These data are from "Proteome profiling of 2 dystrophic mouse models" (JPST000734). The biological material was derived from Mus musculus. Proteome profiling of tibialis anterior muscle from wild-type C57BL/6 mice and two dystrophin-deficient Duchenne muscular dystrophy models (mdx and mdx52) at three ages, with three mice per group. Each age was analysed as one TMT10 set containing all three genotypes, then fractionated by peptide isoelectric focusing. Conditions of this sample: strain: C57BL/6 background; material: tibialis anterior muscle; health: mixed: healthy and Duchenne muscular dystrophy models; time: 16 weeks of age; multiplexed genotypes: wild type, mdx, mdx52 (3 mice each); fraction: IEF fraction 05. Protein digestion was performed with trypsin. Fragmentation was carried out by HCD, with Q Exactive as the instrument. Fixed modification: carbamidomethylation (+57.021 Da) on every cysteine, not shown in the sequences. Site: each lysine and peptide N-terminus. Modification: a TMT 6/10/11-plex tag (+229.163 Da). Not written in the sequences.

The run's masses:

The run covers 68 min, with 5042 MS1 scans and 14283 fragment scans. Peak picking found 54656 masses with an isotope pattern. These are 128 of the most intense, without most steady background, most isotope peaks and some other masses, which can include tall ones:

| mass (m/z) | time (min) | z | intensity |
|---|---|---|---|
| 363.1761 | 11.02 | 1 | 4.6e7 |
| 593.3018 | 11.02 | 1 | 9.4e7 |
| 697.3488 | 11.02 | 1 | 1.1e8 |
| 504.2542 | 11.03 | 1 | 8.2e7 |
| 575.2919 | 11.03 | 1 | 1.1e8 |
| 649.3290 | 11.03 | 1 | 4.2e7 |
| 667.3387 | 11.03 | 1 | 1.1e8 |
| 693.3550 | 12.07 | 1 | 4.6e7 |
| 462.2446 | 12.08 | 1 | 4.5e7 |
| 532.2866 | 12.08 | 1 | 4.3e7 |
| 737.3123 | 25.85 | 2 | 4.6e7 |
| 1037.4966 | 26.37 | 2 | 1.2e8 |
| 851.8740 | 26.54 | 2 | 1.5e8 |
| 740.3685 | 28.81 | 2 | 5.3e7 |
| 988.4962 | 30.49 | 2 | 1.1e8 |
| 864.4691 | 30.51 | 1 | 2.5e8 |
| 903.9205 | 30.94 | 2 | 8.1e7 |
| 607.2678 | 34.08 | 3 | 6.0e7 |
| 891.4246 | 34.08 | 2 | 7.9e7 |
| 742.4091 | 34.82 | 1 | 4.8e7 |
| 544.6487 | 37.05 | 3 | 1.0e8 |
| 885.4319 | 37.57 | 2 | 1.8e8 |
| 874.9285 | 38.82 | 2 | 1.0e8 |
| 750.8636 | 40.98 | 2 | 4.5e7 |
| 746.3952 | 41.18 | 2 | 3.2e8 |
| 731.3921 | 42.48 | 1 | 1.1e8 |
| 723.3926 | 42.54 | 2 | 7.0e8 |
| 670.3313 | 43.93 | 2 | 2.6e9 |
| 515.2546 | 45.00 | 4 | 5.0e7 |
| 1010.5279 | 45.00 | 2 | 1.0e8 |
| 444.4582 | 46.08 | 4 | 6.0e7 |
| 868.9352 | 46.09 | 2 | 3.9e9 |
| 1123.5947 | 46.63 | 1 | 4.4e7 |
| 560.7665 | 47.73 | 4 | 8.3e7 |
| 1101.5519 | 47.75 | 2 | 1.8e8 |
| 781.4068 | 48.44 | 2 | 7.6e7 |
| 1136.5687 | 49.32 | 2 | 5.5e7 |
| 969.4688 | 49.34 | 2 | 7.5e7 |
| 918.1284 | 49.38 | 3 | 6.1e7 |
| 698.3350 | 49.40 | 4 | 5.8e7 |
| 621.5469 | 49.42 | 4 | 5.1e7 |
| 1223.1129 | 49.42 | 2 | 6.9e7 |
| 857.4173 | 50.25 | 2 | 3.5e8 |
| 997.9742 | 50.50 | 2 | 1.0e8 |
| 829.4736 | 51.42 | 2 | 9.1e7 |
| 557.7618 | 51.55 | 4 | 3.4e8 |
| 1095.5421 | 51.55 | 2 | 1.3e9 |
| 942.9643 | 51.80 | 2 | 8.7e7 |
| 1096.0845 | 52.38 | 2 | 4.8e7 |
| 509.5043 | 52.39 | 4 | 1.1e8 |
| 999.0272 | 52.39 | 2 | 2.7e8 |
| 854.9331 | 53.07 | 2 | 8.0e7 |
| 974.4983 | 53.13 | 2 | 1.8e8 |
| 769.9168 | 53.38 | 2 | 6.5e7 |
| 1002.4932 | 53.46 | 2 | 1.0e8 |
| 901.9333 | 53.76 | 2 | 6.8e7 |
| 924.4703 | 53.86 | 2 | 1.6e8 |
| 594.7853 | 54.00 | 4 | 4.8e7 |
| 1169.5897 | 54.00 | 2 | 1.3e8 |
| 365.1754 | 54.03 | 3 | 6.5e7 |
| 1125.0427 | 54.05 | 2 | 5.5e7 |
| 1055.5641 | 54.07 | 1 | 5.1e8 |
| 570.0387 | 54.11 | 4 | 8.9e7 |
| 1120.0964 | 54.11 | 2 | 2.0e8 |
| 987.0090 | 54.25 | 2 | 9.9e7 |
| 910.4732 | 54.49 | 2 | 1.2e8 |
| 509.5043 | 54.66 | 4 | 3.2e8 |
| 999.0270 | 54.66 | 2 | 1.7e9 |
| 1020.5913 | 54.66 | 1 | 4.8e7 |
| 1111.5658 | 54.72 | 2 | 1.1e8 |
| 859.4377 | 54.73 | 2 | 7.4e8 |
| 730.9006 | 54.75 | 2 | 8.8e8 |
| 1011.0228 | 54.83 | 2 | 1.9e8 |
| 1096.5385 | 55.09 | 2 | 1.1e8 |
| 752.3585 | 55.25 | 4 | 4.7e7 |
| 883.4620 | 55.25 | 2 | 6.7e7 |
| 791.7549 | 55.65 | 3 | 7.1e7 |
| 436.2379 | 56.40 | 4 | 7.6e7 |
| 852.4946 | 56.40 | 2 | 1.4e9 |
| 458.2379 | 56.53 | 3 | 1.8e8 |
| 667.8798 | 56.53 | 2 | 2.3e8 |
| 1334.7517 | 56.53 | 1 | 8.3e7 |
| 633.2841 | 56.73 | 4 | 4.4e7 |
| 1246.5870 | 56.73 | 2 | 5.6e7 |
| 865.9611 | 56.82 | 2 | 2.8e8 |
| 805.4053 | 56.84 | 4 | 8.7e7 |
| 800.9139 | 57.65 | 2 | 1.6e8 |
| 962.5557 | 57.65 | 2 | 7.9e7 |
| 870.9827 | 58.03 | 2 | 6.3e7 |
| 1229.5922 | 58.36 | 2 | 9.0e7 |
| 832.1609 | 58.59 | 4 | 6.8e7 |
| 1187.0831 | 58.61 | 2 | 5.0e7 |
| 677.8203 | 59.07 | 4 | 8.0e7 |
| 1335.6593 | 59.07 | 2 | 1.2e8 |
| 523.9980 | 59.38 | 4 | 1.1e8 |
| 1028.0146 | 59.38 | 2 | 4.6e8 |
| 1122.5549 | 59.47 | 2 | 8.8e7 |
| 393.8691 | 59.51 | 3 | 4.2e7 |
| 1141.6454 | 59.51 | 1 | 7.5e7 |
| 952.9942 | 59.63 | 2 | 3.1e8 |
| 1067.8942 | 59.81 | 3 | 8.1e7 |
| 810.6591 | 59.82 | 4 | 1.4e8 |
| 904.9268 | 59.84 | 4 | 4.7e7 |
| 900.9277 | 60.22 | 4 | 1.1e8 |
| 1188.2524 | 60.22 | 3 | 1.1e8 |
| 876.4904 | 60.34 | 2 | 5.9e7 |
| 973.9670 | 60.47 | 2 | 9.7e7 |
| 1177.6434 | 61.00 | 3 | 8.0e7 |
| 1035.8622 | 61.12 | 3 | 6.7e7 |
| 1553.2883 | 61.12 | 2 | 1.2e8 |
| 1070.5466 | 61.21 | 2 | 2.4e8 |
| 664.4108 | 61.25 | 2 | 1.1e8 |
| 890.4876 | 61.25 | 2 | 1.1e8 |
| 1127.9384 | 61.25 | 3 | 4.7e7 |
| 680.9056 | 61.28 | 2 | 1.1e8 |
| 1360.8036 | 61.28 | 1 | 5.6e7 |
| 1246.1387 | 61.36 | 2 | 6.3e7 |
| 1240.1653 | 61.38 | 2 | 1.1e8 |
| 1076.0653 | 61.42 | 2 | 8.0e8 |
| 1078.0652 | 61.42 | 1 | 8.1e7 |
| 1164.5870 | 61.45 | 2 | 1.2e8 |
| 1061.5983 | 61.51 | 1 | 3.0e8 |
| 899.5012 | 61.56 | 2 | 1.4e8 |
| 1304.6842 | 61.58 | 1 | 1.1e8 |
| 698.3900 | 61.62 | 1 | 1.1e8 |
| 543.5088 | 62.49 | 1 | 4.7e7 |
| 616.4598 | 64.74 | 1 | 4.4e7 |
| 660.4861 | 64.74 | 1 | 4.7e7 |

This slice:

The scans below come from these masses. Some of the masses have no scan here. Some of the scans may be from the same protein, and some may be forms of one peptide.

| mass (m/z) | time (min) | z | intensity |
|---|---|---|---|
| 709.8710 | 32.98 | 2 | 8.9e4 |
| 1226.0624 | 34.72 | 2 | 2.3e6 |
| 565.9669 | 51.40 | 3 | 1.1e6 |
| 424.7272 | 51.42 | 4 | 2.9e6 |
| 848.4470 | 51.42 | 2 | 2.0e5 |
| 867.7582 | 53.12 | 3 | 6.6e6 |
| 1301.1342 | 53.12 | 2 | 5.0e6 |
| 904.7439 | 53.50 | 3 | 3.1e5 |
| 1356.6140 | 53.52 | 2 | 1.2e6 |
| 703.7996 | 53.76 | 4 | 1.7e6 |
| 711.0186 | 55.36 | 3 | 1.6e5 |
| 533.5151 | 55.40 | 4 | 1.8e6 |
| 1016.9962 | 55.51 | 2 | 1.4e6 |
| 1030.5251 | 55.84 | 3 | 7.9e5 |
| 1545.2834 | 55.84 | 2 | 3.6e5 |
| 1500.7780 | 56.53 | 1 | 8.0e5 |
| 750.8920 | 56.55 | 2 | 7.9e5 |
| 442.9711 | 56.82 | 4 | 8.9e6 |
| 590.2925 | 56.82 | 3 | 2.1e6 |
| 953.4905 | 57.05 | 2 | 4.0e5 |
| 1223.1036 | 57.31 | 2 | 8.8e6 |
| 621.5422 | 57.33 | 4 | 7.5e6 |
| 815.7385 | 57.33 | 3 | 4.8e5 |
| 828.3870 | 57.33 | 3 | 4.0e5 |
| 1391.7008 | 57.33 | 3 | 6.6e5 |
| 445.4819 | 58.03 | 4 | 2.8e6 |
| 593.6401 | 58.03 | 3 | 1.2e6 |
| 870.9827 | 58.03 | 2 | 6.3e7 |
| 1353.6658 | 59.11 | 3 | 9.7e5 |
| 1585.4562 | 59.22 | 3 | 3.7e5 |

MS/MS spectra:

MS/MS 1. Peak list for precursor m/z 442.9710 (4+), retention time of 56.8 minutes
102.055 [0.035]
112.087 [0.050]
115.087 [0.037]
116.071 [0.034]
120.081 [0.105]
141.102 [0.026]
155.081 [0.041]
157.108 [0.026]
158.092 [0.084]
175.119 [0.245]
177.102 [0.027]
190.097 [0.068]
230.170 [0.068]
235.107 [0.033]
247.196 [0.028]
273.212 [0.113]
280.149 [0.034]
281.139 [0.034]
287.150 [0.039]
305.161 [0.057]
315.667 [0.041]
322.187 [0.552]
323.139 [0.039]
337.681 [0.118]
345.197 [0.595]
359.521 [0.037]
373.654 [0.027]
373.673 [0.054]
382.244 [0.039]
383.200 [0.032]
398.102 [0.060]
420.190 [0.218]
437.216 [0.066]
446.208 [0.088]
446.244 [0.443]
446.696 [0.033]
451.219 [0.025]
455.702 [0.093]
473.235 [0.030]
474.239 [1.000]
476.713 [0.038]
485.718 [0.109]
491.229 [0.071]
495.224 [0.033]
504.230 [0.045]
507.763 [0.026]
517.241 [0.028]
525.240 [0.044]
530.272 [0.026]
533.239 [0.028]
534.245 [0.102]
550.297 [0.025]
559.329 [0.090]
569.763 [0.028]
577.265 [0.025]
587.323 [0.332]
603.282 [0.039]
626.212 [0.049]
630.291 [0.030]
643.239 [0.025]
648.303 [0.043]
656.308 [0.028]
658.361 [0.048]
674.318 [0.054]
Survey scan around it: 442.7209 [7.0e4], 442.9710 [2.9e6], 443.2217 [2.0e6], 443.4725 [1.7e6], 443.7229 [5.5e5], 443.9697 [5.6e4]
Fragment matches: y(1) +R = 175.119; y(2) +F = 322.187; y(3) +D = 437.216; y(4) +L = 550.297; b(1) +D = 345.197; b(2) +E = 474.239; b(3) +L = 587.323; b(4) +A = 658.361; y(1)-H2O = 157.108; y(1)-NH3 = 158.092; y(2)-NH3 = 305.161; y(3)-NH3 = 420.190; a(2) = 446.244; a(3) = 559.329; Imm-E = 102.055; Imm-R-NH3 = 112.087; Imm-F = 120.081; cleaved tag = 230.170
First choice: DELAPPTLDLDFR with a calcium ion in place of two protons (+37.947 Da); the site is not settled - 90%
Source protein: Titin (Ttn, A2ASS6)

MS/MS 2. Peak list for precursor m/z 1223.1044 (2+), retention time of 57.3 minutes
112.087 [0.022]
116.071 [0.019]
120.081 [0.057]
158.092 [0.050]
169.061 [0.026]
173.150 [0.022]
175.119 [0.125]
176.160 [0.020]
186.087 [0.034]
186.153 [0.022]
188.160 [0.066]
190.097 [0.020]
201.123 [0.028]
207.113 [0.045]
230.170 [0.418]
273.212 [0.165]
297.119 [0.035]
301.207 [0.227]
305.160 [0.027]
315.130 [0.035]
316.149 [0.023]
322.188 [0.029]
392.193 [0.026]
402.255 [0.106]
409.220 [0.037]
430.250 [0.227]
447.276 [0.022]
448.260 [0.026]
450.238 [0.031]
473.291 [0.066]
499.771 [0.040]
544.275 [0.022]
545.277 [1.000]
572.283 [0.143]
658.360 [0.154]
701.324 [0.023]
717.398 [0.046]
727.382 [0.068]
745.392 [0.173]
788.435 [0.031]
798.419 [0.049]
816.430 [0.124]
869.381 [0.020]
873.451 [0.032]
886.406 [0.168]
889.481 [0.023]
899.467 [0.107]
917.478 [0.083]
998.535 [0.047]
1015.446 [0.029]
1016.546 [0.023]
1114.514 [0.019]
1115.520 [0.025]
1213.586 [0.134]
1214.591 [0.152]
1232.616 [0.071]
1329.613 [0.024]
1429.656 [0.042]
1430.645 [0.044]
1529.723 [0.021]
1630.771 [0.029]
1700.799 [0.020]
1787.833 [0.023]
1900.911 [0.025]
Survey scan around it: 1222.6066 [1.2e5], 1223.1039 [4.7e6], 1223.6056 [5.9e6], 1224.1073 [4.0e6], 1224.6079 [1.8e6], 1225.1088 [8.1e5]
Fragment matches: y(1) +R = 175.119; y(2) +F = 322.188; y(3) +S = 409.220; y(4) +Y = 572.283; y(5) +E = 701.324; y(7) +GQ = 886.406; y(8) +E = 1015.446; y(9) +V = 1114.514; y(10) +V = 1213.586; y(12) +TD = 1429.656; y(15) +ATV = 1700.799; y(16) +S = 1787.833; b(1) +A = 301.207; b(2) +E = 430.250; b(3) +D = 545.277; b(4) +L = 658.360; b(5) +S = 745.392; b(6) +A = 816.430; b(7) +T = 917.478; b(8) +V = 1016.546; b(10) +TD = 1232.616; y(1)-NH3 = 158.092; y(2)-NH3 = 305.160; y(3)-NH3 = 392.193; y(7)-NH3 = 869.381; b(5)-H2O = 727.382; b(6)-H2O = 798.419; b(7)-H2O = 899.467; b(8)-H2O = 998.535; a(1) = 273.212; a(2) = 402.255; a(5) = 717.398; a(6) = 788.435; a(7) = 889.481; parent-NH3 2+ = 1214.591; internal GQ = 186.087; internal LS = 201.123; internal EGQ-H2O = 297.119; internal EGQ = 315.130; internal DLS = 316.149; Imm-R-NH3 = 112.087; Imm-F = 120.081; cleaved tag = 230.170; y(9) 13C = 1115.520
First choice: AEDLSATVTDVVEGQEYSFR - 99%
Source protein: Titin (Ttn, A2ASS6)

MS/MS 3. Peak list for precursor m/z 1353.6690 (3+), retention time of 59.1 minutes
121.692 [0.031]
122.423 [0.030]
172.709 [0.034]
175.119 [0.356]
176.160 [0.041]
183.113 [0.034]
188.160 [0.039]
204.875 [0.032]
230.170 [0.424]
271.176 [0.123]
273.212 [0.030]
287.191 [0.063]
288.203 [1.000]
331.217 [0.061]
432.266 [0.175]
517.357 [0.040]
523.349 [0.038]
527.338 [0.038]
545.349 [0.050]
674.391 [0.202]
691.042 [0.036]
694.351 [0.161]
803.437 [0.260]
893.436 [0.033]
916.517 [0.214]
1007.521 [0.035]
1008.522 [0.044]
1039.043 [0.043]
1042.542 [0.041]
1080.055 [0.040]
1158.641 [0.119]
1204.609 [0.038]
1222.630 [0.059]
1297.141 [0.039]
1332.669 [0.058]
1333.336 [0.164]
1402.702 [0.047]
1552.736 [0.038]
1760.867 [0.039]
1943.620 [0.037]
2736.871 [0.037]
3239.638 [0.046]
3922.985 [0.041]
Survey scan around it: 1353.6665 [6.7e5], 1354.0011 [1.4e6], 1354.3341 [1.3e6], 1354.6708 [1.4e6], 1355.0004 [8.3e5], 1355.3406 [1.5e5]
Fragment matches: y(1) +R = 175.119; y(2) +I = 288.203; y(6) = 694.351; y(9) +AIE = 1007.521; y(14) = 1552.736; b(1) +T = 331.217; b(2) +T = 432.266; b(3) +L = 545.349; b(4) +E = 674.391; b(5) +E = 803.437; b(6) +L = 916.517; b(8) +LE = 1158.641; b(10) +ED = 1402.702; y(2)-NH3 = 271.176; b(3)-H2O = 527.338; a(3) = 517.357; cleaved tag = 230.170; y(9) 13C = 1008.522
First choice: TTLEELLEEDGEEKM(ox)AVDISESEAIESGFDIR - 90%
Source protein: Titin (Ttn, A2ASS6)

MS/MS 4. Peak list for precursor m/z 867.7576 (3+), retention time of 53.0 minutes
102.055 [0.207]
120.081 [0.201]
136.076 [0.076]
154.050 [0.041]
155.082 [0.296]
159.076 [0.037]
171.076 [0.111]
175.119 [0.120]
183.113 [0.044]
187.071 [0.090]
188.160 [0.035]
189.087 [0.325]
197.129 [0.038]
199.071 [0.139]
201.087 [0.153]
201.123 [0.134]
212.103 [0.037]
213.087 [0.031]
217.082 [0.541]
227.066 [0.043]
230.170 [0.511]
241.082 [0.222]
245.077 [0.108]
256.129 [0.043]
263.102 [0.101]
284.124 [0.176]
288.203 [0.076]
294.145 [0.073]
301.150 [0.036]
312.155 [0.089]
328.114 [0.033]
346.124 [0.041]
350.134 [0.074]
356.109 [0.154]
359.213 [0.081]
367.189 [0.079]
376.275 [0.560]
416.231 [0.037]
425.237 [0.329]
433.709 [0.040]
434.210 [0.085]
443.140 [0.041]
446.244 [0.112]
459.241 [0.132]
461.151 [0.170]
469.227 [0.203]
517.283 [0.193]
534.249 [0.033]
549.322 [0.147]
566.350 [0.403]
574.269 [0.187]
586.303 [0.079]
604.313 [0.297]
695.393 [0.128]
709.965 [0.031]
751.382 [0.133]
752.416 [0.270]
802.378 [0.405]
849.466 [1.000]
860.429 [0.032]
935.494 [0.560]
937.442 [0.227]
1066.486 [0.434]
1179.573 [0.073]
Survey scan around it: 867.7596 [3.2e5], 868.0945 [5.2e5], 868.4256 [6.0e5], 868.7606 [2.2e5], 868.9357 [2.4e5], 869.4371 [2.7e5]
Fragment matches: y(1) +K = 376.275; y(2) +W(kyn) = 566.350; y(3) +E = 695.393; y(4) +G = 752.416; y(5) +P = 849.466; y(5) 2+ = 425.237; b(1) +E = 359.213; b(2) +S = 446.244; b(3) +A = 517.283; b(4) +S = 604.313; b(5) +F = 751.382; b(7) +DA = 937.442; b(8) +E = 1066.486; b(9) +I = 1179.573; y(2)-NH3 = 549.322; y(5)-H2O 2+ = 416.231; b(4)-H2O = 586.303; internal PG = 155.082; internal SA = 159.076; internal IS-H2O = 183.113; internal DA = 187.071; internal SE-CO = 189.087; internal SE-H2O = 199.071; internal AE = 201.087; internal IS = 201.123; internal SE = 217.082; internal ED-H2O = 227.066; internal ED = 245.077; internal FD = 263.102; internal PGE = 284.124; internal SEE-H2O = 328.114; internal SEE = 346.124; internal SFD = 350.134; internal SEED = 461.151; Imm-E = 102.055; Imm-F = 120.081; cleaved tag = 230.170
First choice: ESASFDAEISEEDIPGEW(kyn)K - 90%
Source protein: Titin (Ttn, A2ASS6)

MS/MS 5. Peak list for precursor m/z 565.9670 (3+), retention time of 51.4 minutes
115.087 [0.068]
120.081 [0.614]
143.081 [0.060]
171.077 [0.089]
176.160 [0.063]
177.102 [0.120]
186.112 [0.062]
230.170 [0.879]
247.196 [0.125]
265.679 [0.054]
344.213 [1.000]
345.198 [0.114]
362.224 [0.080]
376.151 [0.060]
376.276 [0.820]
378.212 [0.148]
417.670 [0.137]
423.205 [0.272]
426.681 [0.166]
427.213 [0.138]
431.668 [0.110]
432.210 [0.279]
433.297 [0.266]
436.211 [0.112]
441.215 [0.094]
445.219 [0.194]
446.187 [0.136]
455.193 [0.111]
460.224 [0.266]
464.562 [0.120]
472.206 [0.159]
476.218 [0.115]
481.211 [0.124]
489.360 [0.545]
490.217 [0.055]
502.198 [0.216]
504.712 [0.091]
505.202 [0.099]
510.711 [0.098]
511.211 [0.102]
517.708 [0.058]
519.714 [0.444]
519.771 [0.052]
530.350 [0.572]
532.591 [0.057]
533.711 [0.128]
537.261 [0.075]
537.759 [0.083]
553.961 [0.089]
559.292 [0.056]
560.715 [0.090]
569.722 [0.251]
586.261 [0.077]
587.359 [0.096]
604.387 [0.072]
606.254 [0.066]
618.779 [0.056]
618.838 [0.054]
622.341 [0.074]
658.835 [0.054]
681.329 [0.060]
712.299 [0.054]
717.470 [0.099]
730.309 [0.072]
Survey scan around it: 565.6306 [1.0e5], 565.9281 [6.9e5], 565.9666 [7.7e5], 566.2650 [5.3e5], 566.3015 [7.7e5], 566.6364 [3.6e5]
Fragment matches: y(1) +K = 376.276; y(2) +L = 489.360; y(3) +D = 604.387; y(4) +L = 717.470; y(7) 2+ +APD(ca) = 519.771; y(9) 2+ +VV = 618.838; b(1) +D = 345.198; b(2) +D = 460.224; b(3) +V = 559.292; y(3)-NH3 = 587.359; y(5)-NH3 2+ = 427.213; cleaved tag = 230.170
First choice: DDVVAPDLDLK and a calcium ion in place of two protons (+37.947 Da), position not fixed by the fragments - 90%
Source protein: Titin (Ttn, A2ASS6)

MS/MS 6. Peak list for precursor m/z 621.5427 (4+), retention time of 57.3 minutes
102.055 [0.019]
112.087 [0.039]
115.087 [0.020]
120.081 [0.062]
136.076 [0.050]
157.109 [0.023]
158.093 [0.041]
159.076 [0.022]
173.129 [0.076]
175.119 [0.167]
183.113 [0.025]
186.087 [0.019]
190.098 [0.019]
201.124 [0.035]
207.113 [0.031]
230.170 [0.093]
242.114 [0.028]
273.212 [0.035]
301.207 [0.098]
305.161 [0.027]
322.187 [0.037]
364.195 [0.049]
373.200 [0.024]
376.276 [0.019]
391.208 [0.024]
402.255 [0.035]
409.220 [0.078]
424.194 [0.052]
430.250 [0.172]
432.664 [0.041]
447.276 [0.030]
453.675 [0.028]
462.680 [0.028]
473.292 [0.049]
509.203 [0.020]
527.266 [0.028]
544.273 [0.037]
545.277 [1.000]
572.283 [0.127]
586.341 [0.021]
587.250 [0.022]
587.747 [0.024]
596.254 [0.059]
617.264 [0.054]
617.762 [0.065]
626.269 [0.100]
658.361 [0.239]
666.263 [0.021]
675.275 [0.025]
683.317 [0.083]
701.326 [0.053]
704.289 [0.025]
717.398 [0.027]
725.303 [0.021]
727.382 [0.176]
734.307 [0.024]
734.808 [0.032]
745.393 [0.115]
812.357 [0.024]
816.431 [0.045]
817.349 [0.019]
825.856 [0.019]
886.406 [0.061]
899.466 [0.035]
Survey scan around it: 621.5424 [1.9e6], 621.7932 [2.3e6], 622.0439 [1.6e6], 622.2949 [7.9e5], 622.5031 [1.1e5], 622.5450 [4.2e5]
Against scan 2, this peptide measures about 37.95 Da heavier. Shared peaks include scan 2's b(5), b(6), y(1), y(2), y(3), y(4), y(5) and y(7).
Fragment matches: y(1) +R = 175.119; y(2) +F = 322.187; y(3) +S = 409.220; y(4) +Y = 572.283; y(5) +E = 701.326; y(7) +GQ = 886.406; y(10) 2+ +VVE(ca) = 626.269; y(12) 2+ +TD = 734.307; b(1) +A = 301.207; b(2) +E = 430.250; b(3) +D = 545.277; b(4) +L = 658.361; b(5) +S = 745.393; b(6) +A = 816.431; y(1)-H2O = 157.109; y(1)-NH3 = 158.093; y(2)-NH3 = 305.161; y(3)-H2O = 391.208; y(5)-H2O = 683.317; y(6)-NH3 = 812.357; y(10)-H2O 2+ = 617.264; y(10)-NH3 2+ = 617.762; y(11)-NH3 2+ = 675.275; y(12)-H2O 2+ = 725.303; y(14)-NH3 2+ = 825.856; b(3)-H2O = 527.266; b(5)-H2O = 727.382; b(7)-H2O = 899.466; a(1) = 273.212; a(2) = 402.255; a(5) = 717.398; internal SA = 159.076; internal LS-CO = 173.129; internal LS-H2O = 183.113; internal GQ = 186.087; internal LS = 201.124; Imm-E = 102.055; Imm-R-NH3 = 112.087; Imm-F = 120.081; Imm-Y = 136.076; cleaved tag = 230.170; y(12) 2+ 13C = 734.808
First choice: AEDLSATVTDVVEGQEYSFR and a calcium ion in place of two protons (+37.947 Da), position not fixed by the fragments - 90%
Source protein: Titin (Ttn, A2ASS6)

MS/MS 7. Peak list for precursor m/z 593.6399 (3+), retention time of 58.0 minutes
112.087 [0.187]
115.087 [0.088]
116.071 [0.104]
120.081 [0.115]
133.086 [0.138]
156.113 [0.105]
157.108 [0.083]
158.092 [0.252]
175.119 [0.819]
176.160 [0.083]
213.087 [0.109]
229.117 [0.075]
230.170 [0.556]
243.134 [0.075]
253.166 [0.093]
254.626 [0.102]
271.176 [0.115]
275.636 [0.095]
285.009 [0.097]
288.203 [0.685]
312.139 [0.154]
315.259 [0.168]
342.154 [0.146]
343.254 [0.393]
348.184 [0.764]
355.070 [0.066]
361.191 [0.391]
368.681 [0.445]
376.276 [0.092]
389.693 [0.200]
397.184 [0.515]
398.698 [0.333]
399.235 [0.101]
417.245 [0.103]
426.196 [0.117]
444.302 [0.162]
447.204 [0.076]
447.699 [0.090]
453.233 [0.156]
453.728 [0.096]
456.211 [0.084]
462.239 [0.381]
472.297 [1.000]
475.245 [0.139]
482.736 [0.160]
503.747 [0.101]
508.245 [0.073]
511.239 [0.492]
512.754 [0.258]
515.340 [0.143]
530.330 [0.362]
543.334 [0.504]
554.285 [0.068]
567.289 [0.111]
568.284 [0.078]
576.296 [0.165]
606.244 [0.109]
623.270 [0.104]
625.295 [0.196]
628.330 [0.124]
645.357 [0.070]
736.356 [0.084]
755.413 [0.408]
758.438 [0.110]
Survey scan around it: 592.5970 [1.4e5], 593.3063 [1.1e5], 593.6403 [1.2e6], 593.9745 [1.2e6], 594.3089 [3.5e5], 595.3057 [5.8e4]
Fragment matches: y(1) +R = 175.119; y(2) +L = 288.203; y(3) +E = 417.245; y(4) +L = 530.330; y(5) +D = 645.357; y(6) +L = 758.438; y(7) 2+ +D(ca) = 456.211; y(8) 2+ +I = 512.754; b(1) +L = 343.254; b(2) +E = 472.297; b(3) +A = 543.334; b(5) +PD = 755.413; y(1)-H2O = 157.108; y(1)-NH3 = 158.092; y(2)-NH3 = 271.176; y(3)-H2O = 399.235; y(5)-NH3 = 628.330; y(7)-H2O 2+ = 447.204; y(7)-NH3 2+ = 447.699; y(8)-H2O 2+ = 503.747; a(1) = 315.259; a(2) = 444.302; a(3) = 515.340; internal PD = 213.087; internal DI = 229.117; internal LE = 243.134; Imm-R-NH3 = 112.087; cleaved tag = 230.170
First choice: LEAPDIDLDLELR, carrying a calcium ion in place of two protons (+37.947 Da) at an undetermined site - 90%
Source protein: Titin (Ttn, A2ASS6)

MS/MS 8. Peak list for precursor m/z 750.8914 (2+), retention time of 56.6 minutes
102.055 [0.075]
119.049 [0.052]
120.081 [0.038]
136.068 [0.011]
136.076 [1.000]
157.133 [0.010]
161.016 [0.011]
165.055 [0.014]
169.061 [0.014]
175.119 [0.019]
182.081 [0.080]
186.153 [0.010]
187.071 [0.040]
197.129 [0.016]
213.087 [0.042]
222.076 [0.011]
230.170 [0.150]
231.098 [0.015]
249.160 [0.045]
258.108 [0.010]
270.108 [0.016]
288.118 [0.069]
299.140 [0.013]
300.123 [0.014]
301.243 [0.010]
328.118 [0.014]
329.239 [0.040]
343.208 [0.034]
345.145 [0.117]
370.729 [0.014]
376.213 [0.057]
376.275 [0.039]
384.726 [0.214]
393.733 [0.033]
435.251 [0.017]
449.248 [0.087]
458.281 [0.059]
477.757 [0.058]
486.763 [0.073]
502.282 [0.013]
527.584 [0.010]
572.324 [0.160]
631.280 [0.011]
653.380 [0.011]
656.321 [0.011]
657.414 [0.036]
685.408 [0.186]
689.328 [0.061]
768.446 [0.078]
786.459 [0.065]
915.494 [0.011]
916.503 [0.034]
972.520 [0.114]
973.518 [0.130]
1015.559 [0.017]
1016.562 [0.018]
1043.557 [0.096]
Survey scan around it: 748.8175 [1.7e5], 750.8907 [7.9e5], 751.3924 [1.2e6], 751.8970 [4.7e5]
Fragment matches: y(1) +Y = 182.081; y(2) +Y = 345.145; b(1) +V = 329.239; b(2) +E = 458.281; b(3) +N = 572.324; b(4) +L = 685.408; b(5) +T = 786.459; b(6) +E = 915.494; b(7) +G = 972.520; b(8) +A = 1043.557; b(5)-H2O = 768.446; a(1) = 301.243; a(4) = 657.414; a(8) = 1015.559; internal EG-H2O = 169.061; internal EG = 187.071; internal TE-H2O = 213.087; internal TE = 231.098; internal EGA = 258.108; internal TEG-H2O = 270.108; internal TEG = 288.118; Imm-E = 102.055; Imm-Y = 136.076; cleaved tag = 230.170; b(7) 13C = 973.518; a(8) 13C = 1016.562
First choice: VENLTEGAIYY - 99%
Source protein: Titin (Ttn, A2ASS6)

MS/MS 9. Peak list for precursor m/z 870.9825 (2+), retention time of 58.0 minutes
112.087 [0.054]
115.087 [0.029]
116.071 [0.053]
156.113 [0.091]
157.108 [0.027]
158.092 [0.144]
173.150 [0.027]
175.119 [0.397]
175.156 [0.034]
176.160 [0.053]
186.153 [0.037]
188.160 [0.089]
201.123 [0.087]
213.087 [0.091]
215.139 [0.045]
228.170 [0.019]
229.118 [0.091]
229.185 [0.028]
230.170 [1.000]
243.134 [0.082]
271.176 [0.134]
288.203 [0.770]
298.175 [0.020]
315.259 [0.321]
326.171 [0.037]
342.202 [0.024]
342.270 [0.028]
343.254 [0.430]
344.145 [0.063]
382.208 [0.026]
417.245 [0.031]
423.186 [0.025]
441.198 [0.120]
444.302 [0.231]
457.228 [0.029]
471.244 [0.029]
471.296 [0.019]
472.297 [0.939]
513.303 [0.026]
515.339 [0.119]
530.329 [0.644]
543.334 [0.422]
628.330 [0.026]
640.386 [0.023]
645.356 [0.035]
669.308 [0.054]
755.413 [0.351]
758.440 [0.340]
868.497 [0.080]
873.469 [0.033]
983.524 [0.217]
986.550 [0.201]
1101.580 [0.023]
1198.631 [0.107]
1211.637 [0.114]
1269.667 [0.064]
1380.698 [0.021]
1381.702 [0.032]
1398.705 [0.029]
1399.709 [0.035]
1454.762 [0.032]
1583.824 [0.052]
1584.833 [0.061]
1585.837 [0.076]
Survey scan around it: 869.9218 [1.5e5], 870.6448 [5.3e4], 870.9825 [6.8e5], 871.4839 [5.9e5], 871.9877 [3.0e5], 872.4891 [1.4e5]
Against scan 7, this peptide measures about 37.95 Da lighter. The peaks in common include that scan's b(3), b(5), y(1), y(2), y(3), y(4), y(5) and y(6).
Fragment matches: y(1) +R = 175.119; y(2) +L = 288.203; y(3) +E = 417.245; y(4) +L = 530.329; y(5) +D = 645.356; y(6) +L = 758.440; y(7) +D = 873.469; y(8) +I = 986.550; y(9) +D = 1101.580; y(10) +P = 1198.631; y(11) +A = 1269.667; y(12) +E = 1398.705; b(1) +L = 343.254; b(2) +E = 472.297; b(3) +A = 543.334; b(4) +P = 640.386; b(5) +D = 755.413; b(6) +I = 868.497; b(7) +D = 983.524; b(9) +LD = 1211.637; y(1)-H2O = 157.108; y(1)-NH3 = 158.092; y(2)-NH3 = 271.176; y(4)-NH3 = 513.303; y(5)-NH3 = 628.330; y(12)-H2O = 1380.698; a(1) = 315.259; a(2) = 444.302; a(3) = 515.339; internal DI-CO = 201.123; internal PD = 213.087; internal LE-CO = 215.139; internal DI = 229.118; internal LE = 243.134; internal PDI = 326.171; internal IDL = 342.202; internal DID = 344.145; internal PDID = 441.198; internal DIDL = 457.228; internal LDLE = 471.244; internal PDIDLD = 669.308; Imm-R-NH3 = 112.087; cleaved tag = 230.170; y(12)-H2O 13C = 1381.702; y(12) 13C = 1399.709
First choice: LEAPDIDLDLELR - 99%
Source protein: Titin (Ttn, A2ASS6)

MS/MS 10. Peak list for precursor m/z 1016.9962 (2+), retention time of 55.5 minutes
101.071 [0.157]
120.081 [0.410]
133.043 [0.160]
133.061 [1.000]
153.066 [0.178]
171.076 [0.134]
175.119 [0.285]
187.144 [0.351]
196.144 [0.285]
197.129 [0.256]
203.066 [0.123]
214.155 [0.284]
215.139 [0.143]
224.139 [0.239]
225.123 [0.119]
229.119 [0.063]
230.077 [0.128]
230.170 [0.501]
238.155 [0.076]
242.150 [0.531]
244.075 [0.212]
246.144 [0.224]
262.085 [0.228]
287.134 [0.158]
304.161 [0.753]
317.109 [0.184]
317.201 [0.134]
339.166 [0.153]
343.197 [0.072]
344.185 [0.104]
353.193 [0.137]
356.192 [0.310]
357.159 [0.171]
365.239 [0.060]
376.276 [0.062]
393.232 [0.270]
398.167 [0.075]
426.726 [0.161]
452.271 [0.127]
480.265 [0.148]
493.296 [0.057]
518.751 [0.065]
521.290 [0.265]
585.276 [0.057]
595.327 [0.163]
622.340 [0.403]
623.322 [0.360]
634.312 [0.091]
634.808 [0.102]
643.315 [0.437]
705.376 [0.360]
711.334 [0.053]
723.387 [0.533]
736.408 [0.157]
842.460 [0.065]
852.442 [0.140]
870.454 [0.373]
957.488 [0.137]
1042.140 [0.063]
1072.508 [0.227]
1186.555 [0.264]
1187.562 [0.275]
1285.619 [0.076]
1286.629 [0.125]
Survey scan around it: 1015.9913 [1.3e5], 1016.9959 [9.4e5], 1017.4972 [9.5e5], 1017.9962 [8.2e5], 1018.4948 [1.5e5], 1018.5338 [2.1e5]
Fragment matches: y(1) +N = 133.061; y(2) +L = 246.144; b(1) +Y = 393.232; b(2) +Q = 521.290; b(3) +T = 622.340; b(4) +T = 723.387; b(5) +F = 870.454; b(6) +S = 957.488; b(7) +D = 1072.508; b(8) +N = 1186.555; b(9) +V = 1285.619; y(2)-NH3 = 229.119; y(3)-H2O = 356.192; b(4)-H2O = 705.376; b(5)-H2O = 852.442; a(1) = 365.239; a(2) = 493.296; a(5) = 842.460; internal SDN = 317.109; internal TLQ = 343.197; Imm-Q = 101.071; Imm-F = 120.081; Imm-C(cam) = 133.043; cleaved tag = 230.170; b(8) 13C = 1187.562
First choice: YQTTFSDNVCTLQLN - 99%
Source protein: Titin (Ttn, A2ASS6)

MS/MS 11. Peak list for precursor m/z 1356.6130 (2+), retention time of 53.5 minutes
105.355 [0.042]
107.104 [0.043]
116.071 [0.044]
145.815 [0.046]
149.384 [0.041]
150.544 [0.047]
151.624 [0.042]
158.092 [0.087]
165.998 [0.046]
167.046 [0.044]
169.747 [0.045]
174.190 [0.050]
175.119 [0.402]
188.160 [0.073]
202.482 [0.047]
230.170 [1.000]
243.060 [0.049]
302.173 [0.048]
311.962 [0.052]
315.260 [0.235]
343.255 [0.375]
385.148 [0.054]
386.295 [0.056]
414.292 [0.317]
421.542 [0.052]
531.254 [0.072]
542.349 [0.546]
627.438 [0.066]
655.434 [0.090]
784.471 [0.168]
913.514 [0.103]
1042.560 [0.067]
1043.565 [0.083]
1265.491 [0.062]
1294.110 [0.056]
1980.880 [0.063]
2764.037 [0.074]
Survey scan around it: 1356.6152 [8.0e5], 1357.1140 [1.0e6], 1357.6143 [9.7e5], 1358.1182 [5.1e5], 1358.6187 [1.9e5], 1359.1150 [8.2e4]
Fragment matches: y(1) +R = 175.119; b(1) +I = 343.255; b(2) +A = 414.292; b(3) +Q = 542.349; b(4) +L = 655.434; b(5) +E = 784.471; b(6) +E = 913.514; b(7) +E = 1042.560; y(1)-NH3 = 158.092; y(5)-CH4SO = 531.254; a(1) = 315.260; a(2) = 386.295; a(4) = 627.438; cleaved tag = 230.170; b(7) 13C = 1043.565
First choice: IAQLEEELEEEQGNM(ox)EAM(ox)SDR - 90%
Source protein: Myosin-11 (Myh11, O08638)

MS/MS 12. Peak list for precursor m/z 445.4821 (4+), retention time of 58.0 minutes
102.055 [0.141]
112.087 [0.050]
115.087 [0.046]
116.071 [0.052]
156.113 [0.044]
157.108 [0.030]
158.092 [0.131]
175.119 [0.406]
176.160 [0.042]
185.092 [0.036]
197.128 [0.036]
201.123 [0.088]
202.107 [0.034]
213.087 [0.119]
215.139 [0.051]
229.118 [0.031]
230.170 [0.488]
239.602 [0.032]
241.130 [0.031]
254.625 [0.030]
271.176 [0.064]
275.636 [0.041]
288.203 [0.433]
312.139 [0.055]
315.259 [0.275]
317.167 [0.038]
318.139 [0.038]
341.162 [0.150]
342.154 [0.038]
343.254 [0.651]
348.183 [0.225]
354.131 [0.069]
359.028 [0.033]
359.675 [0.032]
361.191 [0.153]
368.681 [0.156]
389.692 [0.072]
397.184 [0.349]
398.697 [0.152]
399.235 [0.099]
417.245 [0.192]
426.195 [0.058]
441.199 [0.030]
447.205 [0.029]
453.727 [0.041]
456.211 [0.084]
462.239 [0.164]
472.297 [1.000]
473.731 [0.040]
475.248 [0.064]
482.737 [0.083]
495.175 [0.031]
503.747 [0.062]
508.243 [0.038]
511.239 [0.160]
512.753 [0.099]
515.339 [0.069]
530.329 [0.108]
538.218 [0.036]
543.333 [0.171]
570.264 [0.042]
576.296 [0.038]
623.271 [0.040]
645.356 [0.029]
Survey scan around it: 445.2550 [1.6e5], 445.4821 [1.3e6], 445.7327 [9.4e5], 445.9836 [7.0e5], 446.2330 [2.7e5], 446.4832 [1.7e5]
Same neutral mass as scan 7, at another charge and at about the same time. The peaks in common include that scan's b(3), y(1), y(2), y(3), y(4), y(5), y(7) 2+ and y(8) 2+.
Fragment matches: y(1) +R = 175.119; y(2) +L = 288.203; y(3) +E = 417.245; y(4) +L = 530.329; y(5) +D = 645.356; y(7) 2+ +D(ca)L = 456.211; y(8) 2+ +I = 512.753; y(9) 2+ +D = 570.264; b(1) +L = 343.254; b(2) +E = 472.297; b(3) +A = 543.333; y(1)-H2O = 157.108; y(1)-NH3 = 158.092; y(2)-NH3 = 271.176; y(3)-H2O = 399.235; y(7)-H2O 2+ = 447.205; y(8)-H2O 2+ = 503.747; a(1) = 315.259; a(3) = 515.339; internal PD-CO = 185.092; internal DI-CO = 201.123; internal PD = 213.087; internal DI = 229.118; internal DID(ca)L = 495.175; Imm-E = 102.055; Imm-R-NH3 = 112.087; cleaved tag = 230.170
First choice: LEAPDIDLDLELR with a calcium ion in place of two protons (+37.947 Da); the site is not settled - 90%
Source protein: Titin (Ttn, A2ASS6)

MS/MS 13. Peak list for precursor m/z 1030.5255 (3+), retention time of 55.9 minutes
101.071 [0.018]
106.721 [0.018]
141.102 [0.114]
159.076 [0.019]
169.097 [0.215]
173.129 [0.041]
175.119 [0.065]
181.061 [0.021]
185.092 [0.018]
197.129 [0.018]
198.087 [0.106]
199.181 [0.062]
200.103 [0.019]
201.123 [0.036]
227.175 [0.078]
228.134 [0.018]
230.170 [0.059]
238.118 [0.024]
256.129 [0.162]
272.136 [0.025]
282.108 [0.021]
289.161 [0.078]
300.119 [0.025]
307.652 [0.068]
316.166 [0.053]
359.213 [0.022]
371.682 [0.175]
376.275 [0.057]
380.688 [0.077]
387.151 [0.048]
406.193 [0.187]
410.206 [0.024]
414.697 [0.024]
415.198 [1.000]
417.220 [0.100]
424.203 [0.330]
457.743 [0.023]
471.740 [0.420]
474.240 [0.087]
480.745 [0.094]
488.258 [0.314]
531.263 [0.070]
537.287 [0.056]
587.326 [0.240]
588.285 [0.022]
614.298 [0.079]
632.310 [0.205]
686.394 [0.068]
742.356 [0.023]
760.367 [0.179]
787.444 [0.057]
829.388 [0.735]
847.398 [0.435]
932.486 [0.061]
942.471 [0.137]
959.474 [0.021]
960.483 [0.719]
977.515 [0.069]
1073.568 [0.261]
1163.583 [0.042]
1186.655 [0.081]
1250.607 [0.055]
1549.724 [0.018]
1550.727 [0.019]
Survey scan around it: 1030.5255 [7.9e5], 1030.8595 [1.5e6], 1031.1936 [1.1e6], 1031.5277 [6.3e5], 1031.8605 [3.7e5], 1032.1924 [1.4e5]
Fragment matches: y(1) +R = 175.119; y(2) +N = 289.161; y(3) +Q = 417.220; y(4) +A = 488.258; y(5) +V = 587.326; y(6) +V = 686.394; y(7) +T = 787.444; y(8) +W(kyn) = 977.515; y(10) +GE = 1163.583; y(11) +S = 1250.607; y(14) +PSD = 1549.724; b(1) +E = 359.213; b(2) +D = 474.240; b(3) +G = 531.263; b(4) +T = 632.310; b(5) +Q = 760.367; b(6) +S = 847.398; b(7) +L = 960.483; b(8) +I = 1073.568; b(9) +I = 1186.655; y(2)-NH3 = 272.136; y(8)-NH3 2+ = 480.745; b(4)-H2O = 614.298; b(5)-H2O = 742.356; b(6)-H2O = 829.388; b(7)-H2O = 942.471; a(7) = 932.486; internal PA-CO = 141.102; internal GT = 159.076; internal PA = 169.097; internal SL-CO = 173.129; internal SP = 185.092; internal VP = 197.129; internal LI-CO = 199.181; internal AQ = 200.103; internal SL = 201.123; internal LI = 227.175; internal PAS-H2O = 238.118; internal PAS = 256.129; internal PSD-H2O = 282.108; internal PSD = 300.119; internal SPSD = 387.151; Imm-Q = 101.071; cleaved tag = 230.170; y(14) 13C = 1550.727
First choice: EDGTQSLIIVPASPSDSGEW(kyn)TVVAQNR - 90%
Source protein: Titin (Ttn, A2ASS6)

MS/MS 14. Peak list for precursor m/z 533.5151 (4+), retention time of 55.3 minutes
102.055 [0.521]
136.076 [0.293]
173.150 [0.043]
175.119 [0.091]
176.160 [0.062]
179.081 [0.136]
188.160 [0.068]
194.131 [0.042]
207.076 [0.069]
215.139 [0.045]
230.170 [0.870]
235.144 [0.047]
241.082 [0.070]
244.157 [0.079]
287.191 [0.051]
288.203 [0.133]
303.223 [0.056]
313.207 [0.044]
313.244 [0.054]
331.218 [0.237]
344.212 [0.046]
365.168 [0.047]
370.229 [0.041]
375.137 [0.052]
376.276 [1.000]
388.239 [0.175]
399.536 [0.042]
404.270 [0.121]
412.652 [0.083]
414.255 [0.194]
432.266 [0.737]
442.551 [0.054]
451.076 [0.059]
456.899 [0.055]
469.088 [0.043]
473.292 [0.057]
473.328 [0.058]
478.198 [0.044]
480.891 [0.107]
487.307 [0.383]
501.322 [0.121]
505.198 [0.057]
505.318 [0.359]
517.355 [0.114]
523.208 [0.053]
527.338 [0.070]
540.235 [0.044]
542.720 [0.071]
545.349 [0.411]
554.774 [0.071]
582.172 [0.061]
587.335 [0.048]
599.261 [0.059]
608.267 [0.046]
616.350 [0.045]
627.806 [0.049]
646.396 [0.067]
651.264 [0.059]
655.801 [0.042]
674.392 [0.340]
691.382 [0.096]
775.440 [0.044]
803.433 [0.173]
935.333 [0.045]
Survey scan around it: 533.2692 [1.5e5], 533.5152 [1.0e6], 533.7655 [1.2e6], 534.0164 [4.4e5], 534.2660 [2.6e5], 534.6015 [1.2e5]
Compared with scan 3, the neutral mass is about 1927.95 Da lighter. Shared peaks include that scan's b(1), b(2), b(3), b(4) and b(5).
Fragment matches: y(1) +K = 376.276; y(2) +E = 505.318; y(4) +GE = 691.382; y(8) 2+ = 608.267; b(1) +T = 331.218; b(2) +T = 432.266; b(3) +L = 545.349; b(4) +E = 674.392; b(5) +E = 803.433; y(2)-H2O = 487.307; y(2)-H2O 2+ = 244.157; y(3)-H2O = 616.350; y(6)-H2O 2+ = 478.198; y(7)-H2O 2+ = 542.720; y(8)-H2O 2+ = 599.261; y(9)-H2O 2+ = 655.801; b(2)-H2O = 414.255; b(3)-H2O = 527.338; a(1) = 303.223; a(2) = 404.270; a(3) = 517.355; a(4) = 646.396; a(5) = 775.440; internal TL = 215.139; internal EED(ca)G = 469.088; Imm-E = 102.055; cleaved tag = 230.170
First choice: TTLEELLEEDGEEK, carrying a calcium ion in place of two protons (+37.947 Da) at an undetermined site - 90%
Source protein: Titin (Ttn, A2ASS6)

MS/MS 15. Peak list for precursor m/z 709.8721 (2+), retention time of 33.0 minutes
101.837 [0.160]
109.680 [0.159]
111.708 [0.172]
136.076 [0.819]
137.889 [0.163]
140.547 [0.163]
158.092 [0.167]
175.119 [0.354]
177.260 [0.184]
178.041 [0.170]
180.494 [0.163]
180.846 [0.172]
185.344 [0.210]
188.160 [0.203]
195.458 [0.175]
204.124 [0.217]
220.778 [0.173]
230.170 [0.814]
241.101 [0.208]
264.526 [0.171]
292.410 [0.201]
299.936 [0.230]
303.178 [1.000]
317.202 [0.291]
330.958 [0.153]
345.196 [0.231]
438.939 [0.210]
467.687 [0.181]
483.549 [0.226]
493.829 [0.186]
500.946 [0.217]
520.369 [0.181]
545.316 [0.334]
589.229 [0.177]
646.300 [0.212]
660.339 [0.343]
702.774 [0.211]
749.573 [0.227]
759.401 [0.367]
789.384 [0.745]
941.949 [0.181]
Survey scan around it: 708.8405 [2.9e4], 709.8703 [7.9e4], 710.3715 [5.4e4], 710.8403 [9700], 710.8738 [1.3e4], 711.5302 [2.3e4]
Fragment matches: y(1) +R = 175.119; y(2) +Q = 303.178; y(6) = 759.401; b(1) +S = 317.202; b(3) +ID = 545.316; b(4) +D = 660.339; b(5) +E = 789.384; y(1)-NH3 = 158.092; cleaved tag = 230.170
First choice: SIDDEVVEQR - 98%
Source protein: 5'-AMP-activated protein kinase catalytic subunit alpha-2 (Prkaa2, Q8BRK8)

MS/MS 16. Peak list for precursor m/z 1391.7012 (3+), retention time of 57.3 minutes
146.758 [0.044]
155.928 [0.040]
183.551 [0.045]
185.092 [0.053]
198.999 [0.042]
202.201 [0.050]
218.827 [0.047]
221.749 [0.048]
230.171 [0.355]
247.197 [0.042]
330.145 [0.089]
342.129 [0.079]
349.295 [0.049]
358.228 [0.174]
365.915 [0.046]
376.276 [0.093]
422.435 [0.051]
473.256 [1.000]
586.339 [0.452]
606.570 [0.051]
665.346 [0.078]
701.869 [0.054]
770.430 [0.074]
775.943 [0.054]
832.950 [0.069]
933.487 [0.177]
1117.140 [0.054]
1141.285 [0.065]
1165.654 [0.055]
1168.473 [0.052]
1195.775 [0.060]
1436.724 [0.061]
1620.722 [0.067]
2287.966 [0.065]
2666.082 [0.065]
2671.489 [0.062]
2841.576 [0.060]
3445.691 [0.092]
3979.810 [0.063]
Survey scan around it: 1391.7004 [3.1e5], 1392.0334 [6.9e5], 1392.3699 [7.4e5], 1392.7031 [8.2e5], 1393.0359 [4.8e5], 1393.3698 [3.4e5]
Fragment matches: y(1) +K = 376.276; y(3) +CE = 665.346; y(10) 2+ = 832.950; b(1) +Q = 358.228; b(2) +D = 473.256; b(3) +L = 586.339; b(5) +PS = 770.430; b(6) +Y = 933.487; internal PS = 185.092; internal PED = 342.129; cleaved tag = 230.171
First choice: QDLPSYLFPEDPSYDANVIDDEAVKEVCEK - 90%
Source protein: 5'-AMP-activated protein kinase catalytic subunit alpha-2 (Prkaa2, Q8BRK8)

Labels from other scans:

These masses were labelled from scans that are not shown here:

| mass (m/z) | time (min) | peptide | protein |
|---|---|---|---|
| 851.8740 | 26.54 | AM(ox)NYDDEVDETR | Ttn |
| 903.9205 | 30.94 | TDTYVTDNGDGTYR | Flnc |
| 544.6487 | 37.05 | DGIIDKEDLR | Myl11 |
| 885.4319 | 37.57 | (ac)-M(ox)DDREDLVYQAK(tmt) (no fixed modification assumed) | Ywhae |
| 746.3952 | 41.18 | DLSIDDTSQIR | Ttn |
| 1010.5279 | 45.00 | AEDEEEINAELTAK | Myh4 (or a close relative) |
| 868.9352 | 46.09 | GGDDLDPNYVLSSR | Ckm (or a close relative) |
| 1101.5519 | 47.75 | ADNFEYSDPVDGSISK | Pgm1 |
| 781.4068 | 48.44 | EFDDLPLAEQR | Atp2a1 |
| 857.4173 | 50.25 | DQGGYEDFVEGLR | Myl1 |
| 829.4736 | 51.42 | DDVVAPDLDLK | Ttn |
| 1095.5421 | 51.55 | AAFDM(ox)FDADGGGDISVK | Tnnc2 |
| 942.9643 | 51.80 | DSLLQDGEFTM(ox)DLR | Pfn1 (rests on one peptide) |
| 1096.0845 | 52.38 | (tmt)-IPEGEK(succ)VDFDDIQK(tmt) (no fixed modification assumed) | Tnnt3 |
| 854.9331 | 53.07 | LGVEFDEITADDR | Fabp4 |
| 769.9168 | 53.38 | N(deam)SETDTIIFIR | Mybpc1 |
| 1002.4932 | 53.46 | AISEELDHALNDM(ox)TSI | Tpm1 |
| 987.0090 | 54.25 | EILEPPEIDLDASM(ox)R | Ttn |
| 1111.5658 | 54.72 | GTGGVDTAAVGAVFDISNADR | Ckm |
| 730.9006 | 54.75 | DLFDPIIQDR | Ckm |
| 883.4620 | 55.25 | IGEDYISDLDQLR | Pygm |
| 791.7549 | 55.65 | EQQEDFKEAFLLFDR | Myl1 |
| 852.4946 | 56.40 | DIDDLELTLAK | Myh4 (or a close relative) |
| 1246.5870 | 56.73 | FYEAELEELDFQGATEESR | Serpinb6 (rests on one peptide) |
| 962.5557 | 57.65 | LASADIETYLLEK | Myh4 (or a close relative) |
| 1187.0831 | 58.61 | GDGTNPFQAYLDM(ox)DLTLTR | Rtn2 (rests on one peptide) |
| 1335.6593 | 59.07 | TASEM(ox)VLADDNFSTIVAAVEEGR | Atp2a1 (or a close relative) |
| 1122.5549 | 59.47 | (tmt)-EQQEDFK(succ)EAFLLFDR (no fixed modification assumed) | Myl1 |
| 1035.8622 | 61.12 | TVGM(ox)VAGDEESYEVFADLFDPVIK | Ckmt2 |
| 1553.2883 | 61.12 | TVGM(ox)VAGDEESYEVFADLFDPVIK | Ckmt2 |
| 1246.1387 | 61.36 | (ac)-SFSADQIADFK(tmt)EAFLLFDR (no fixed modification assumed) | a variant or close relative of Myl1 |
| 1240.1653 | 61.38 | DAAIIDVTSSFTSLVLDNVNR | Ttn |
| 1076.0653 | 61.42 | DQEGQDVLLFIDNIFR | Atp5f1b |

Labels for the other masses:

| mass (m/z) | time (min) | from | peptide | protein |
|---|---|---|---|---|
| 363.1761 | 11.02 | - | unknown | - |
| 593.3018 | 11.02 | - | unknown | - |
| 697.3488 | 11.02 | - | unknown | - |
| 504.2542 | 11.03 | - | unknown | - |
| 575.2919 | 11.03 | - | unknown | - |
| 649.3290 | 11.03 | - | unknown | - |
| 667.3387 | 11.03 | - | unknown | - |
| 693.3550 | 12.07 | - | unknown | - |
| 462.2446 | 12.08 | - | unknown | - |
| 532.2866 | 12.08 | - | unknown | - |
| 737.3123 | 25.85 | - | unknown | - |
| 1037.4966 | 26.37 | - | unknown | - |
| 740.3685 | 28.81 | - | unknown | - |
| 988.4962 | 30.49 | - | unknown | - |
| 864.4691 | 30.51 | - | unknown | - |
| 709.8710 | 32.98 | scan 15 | SIDDEVVEQR | Prkaa2 |
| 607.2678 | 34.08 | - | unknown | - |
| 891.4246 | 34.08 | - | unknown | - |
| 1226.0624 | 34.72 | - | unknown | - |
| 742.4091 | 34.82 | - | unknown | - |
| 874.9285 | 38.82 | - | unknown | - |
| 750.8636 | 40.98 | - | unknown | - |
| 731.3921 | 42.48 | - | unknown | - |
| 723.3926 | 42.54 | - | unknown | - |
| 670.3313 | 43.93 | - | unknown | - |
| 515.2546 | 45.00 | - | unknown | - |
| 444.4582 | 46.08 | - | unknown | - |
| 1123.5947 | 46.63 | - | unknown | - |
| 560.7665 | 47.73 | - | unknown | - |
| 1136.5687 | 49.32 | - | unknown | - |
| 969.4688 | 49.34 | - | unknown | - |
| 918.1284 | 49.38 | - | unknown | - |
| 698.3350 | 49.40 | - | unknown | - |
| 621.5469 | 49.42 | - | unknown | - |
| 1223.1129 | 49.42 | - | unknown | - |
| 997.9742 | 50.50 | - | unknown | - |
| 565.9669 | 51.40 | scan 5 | DDVVAPDLDLK + a calcium ion in place of two protons (+37.947 Da) (site open) | Ttn |
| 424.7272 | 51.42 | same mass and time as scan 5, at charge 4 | DDVVAPDLDLK and a calcium ion in place of two protons (+37.947 Da), position not fixed by the fragments | Ttn |
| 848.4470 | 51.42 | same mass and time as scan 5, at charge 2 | DDVVAPDLDLK with a calcium ion in place of two protons (+37.947 Da) (unlocalised) | Ttn |
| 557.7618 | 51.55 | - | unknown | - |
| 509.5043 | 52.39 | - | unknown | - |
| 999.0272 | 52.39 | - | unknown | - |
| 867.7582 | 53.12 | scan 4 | ESASFDAEISEEDIPGEW(kyn)K | Ttn |
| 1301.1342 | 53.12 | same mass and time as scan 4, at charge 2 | ESASFDAEISEEDIPGEW(kyn)K | Ttn |
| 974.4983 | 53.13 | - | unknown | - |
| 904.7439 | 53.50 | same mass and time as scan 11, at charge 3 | IAQLEEELEEEQGNM(ox)EAM(ox)SDR | Myh11 |
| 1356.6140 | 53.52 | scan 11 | IAQLEEELEEEQGNM(ox)EAM(ox)SDR | Myh11 |
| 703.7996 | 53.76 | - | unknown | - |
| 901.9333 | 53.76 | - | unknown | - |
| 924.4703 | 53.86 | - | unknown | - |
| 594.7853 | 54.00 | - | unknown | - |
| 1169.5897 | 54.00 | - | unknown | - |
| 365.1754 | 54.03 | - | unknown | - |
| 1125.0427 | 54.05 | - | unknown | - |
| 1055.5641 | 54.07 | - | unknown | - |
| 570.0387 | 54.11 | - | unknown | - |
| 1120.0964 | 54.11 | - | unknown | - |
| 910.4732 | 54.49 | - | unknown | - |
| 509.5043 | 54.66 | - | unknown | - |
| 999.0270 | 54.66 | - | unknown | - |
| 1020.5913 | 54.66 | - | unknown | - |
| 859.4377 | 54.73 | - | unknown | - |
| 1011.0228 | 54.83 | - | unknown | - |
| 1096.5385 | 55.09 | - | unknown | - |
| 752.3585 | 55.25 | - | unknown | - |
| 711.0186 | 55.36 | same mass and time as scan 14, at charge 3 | TTLEELLEEDGEEK + a calcium ion in place of two protons (+37.947 Da) (site open) | Ttn |
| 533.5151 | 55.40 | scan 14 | TTLEELLEEDGEEK, carrying a calcium ion in place of two protons (+37.947 Da) at an undetermined site | Ttn |
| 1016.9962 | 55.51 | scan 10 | YQTTFSDNVCTLQLN | Ttn |
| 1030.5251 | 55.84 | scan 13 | EDGTQSLIIVPASPSDSGEW(kyn)TVVAQNR | Ttn |
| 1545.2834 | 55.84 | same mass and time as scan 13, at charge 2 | EDGTQSLIIVPASPSDSGEW(kyn)TVVAQNR | Ttn |
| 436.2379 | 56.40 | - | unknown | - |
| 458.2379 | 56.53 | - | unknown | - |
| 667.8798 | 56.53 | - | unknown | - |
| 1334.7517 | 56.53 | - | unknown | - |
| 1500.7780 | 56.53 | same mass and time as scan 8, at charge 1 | VENLTEGAIYY | Ttn |
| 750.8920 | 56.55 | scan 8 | VENLTEGAIYY | Ttn |
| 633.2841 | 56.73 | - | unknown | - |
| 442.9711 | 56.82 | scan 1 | DELAPPTLDLDFR plus a calcium ion in place of two protons (+37.947 Da), site not determined | Ttn |
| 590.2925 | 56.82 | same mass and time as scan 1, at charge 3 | DELAPPTLDLDFR plus a calcium ion in place of two protons (+37.947 Da), site not determined | Ttn |
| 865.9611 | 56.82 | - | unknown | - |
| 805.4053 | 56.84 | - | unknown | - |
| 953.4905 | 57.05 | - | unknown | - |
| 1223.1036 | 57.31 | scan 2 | AEDLSATVTDVVEGQEYSFR | Ttn |
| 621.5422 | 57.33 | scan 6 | AEDLSATVTDVVEGQEYSFR with a calcium ion in place of two protons (+37.947 Da); the site is not settled | Ttn |
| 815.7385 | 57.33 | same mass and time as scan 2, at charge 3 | AEDLSATVTDVVEGQEYSFR | Ttn |
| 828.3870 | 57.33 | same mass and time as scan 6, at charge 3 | AEDLSATVTDVVEGQEYSFR and a calcium ion in place of two protons (+37.947 Da), position not fixed by the fragments | Ttn |
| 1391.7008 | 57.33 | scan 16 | QDLPSYLFPEDPSYDANVIDDEAVKEVCEK | Prkaa2 |
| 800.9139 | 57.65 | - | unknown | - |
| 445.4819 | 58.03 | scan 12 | LEAPDIDLDLELR with a calcium ion in place of two protons (+37.947 Da) (unlocalised) | Ttn |
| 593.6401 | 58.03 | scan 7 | LEAPDIDLDLELR and a calcium ion in place of two protons (+37.947 Da), position not fixed by the fragments | Ttn |
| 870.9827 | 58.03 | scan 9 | LEAPDIDLDLELR | Ttn |
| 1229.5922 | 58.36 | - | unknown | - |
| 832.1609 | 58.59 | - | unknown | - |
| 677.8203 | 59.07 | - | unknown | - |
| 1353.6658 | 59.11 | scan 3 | TTLEELLEEDGEEKM(ox)AVDISESEAIESGFDIR | Ttn |
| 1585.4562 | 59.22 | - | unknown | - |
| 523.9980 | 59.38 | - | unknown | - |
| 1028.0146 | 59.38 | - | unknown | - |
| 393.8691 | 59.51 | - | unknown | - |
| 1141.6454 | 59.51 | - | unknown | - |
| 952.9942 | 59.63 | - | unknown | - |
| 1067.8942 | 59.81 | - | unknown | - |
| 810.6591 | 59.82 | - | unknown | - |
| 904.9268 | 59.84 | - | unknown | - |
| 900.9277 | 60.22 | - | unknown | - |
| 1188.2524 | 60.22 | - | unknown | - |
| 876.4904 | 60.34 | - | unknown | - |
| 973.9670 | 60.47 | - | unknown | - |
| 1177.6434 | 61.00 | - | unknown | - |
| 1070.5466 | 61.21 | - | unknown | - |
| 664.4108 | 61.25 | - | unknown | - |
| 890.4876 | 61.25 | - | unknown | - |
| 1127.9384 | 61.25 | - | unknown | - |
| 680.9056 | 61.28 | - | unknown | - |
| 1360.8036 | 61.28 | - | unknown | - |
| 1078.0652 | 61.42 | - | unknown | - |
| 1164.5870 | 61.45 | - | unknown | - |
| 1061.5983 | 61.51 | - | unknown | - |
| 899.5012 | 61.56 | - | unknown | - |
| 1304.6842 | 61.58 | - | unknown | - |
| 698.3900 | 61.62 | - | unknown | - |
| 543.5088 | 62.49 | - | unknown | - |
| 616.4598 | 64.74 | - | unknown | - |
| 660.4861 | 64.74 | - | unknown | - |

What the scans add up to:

- Scans 1, 2, 3, 4, 5, 6, 7, 8, 9, 10, 12, 13 and 14: 10 peptides of Titin (Ttn, A2ASS6). These scans cover residues 1267-1298, 1515-1541, 6734-6748, 13201-13219, 15034-15053, 18602-18614, 21764-21774, 24726-24738 and 25965-25975 of its 35213 residues.
- Scans 15 and 16: 2 peptides of 5'-AMP-activated protein kinase catalytic subunit alpha-2 (Prkaa2, Q8BRK8). These scans cover residues 270-299 and 471-480 of its 552 residues.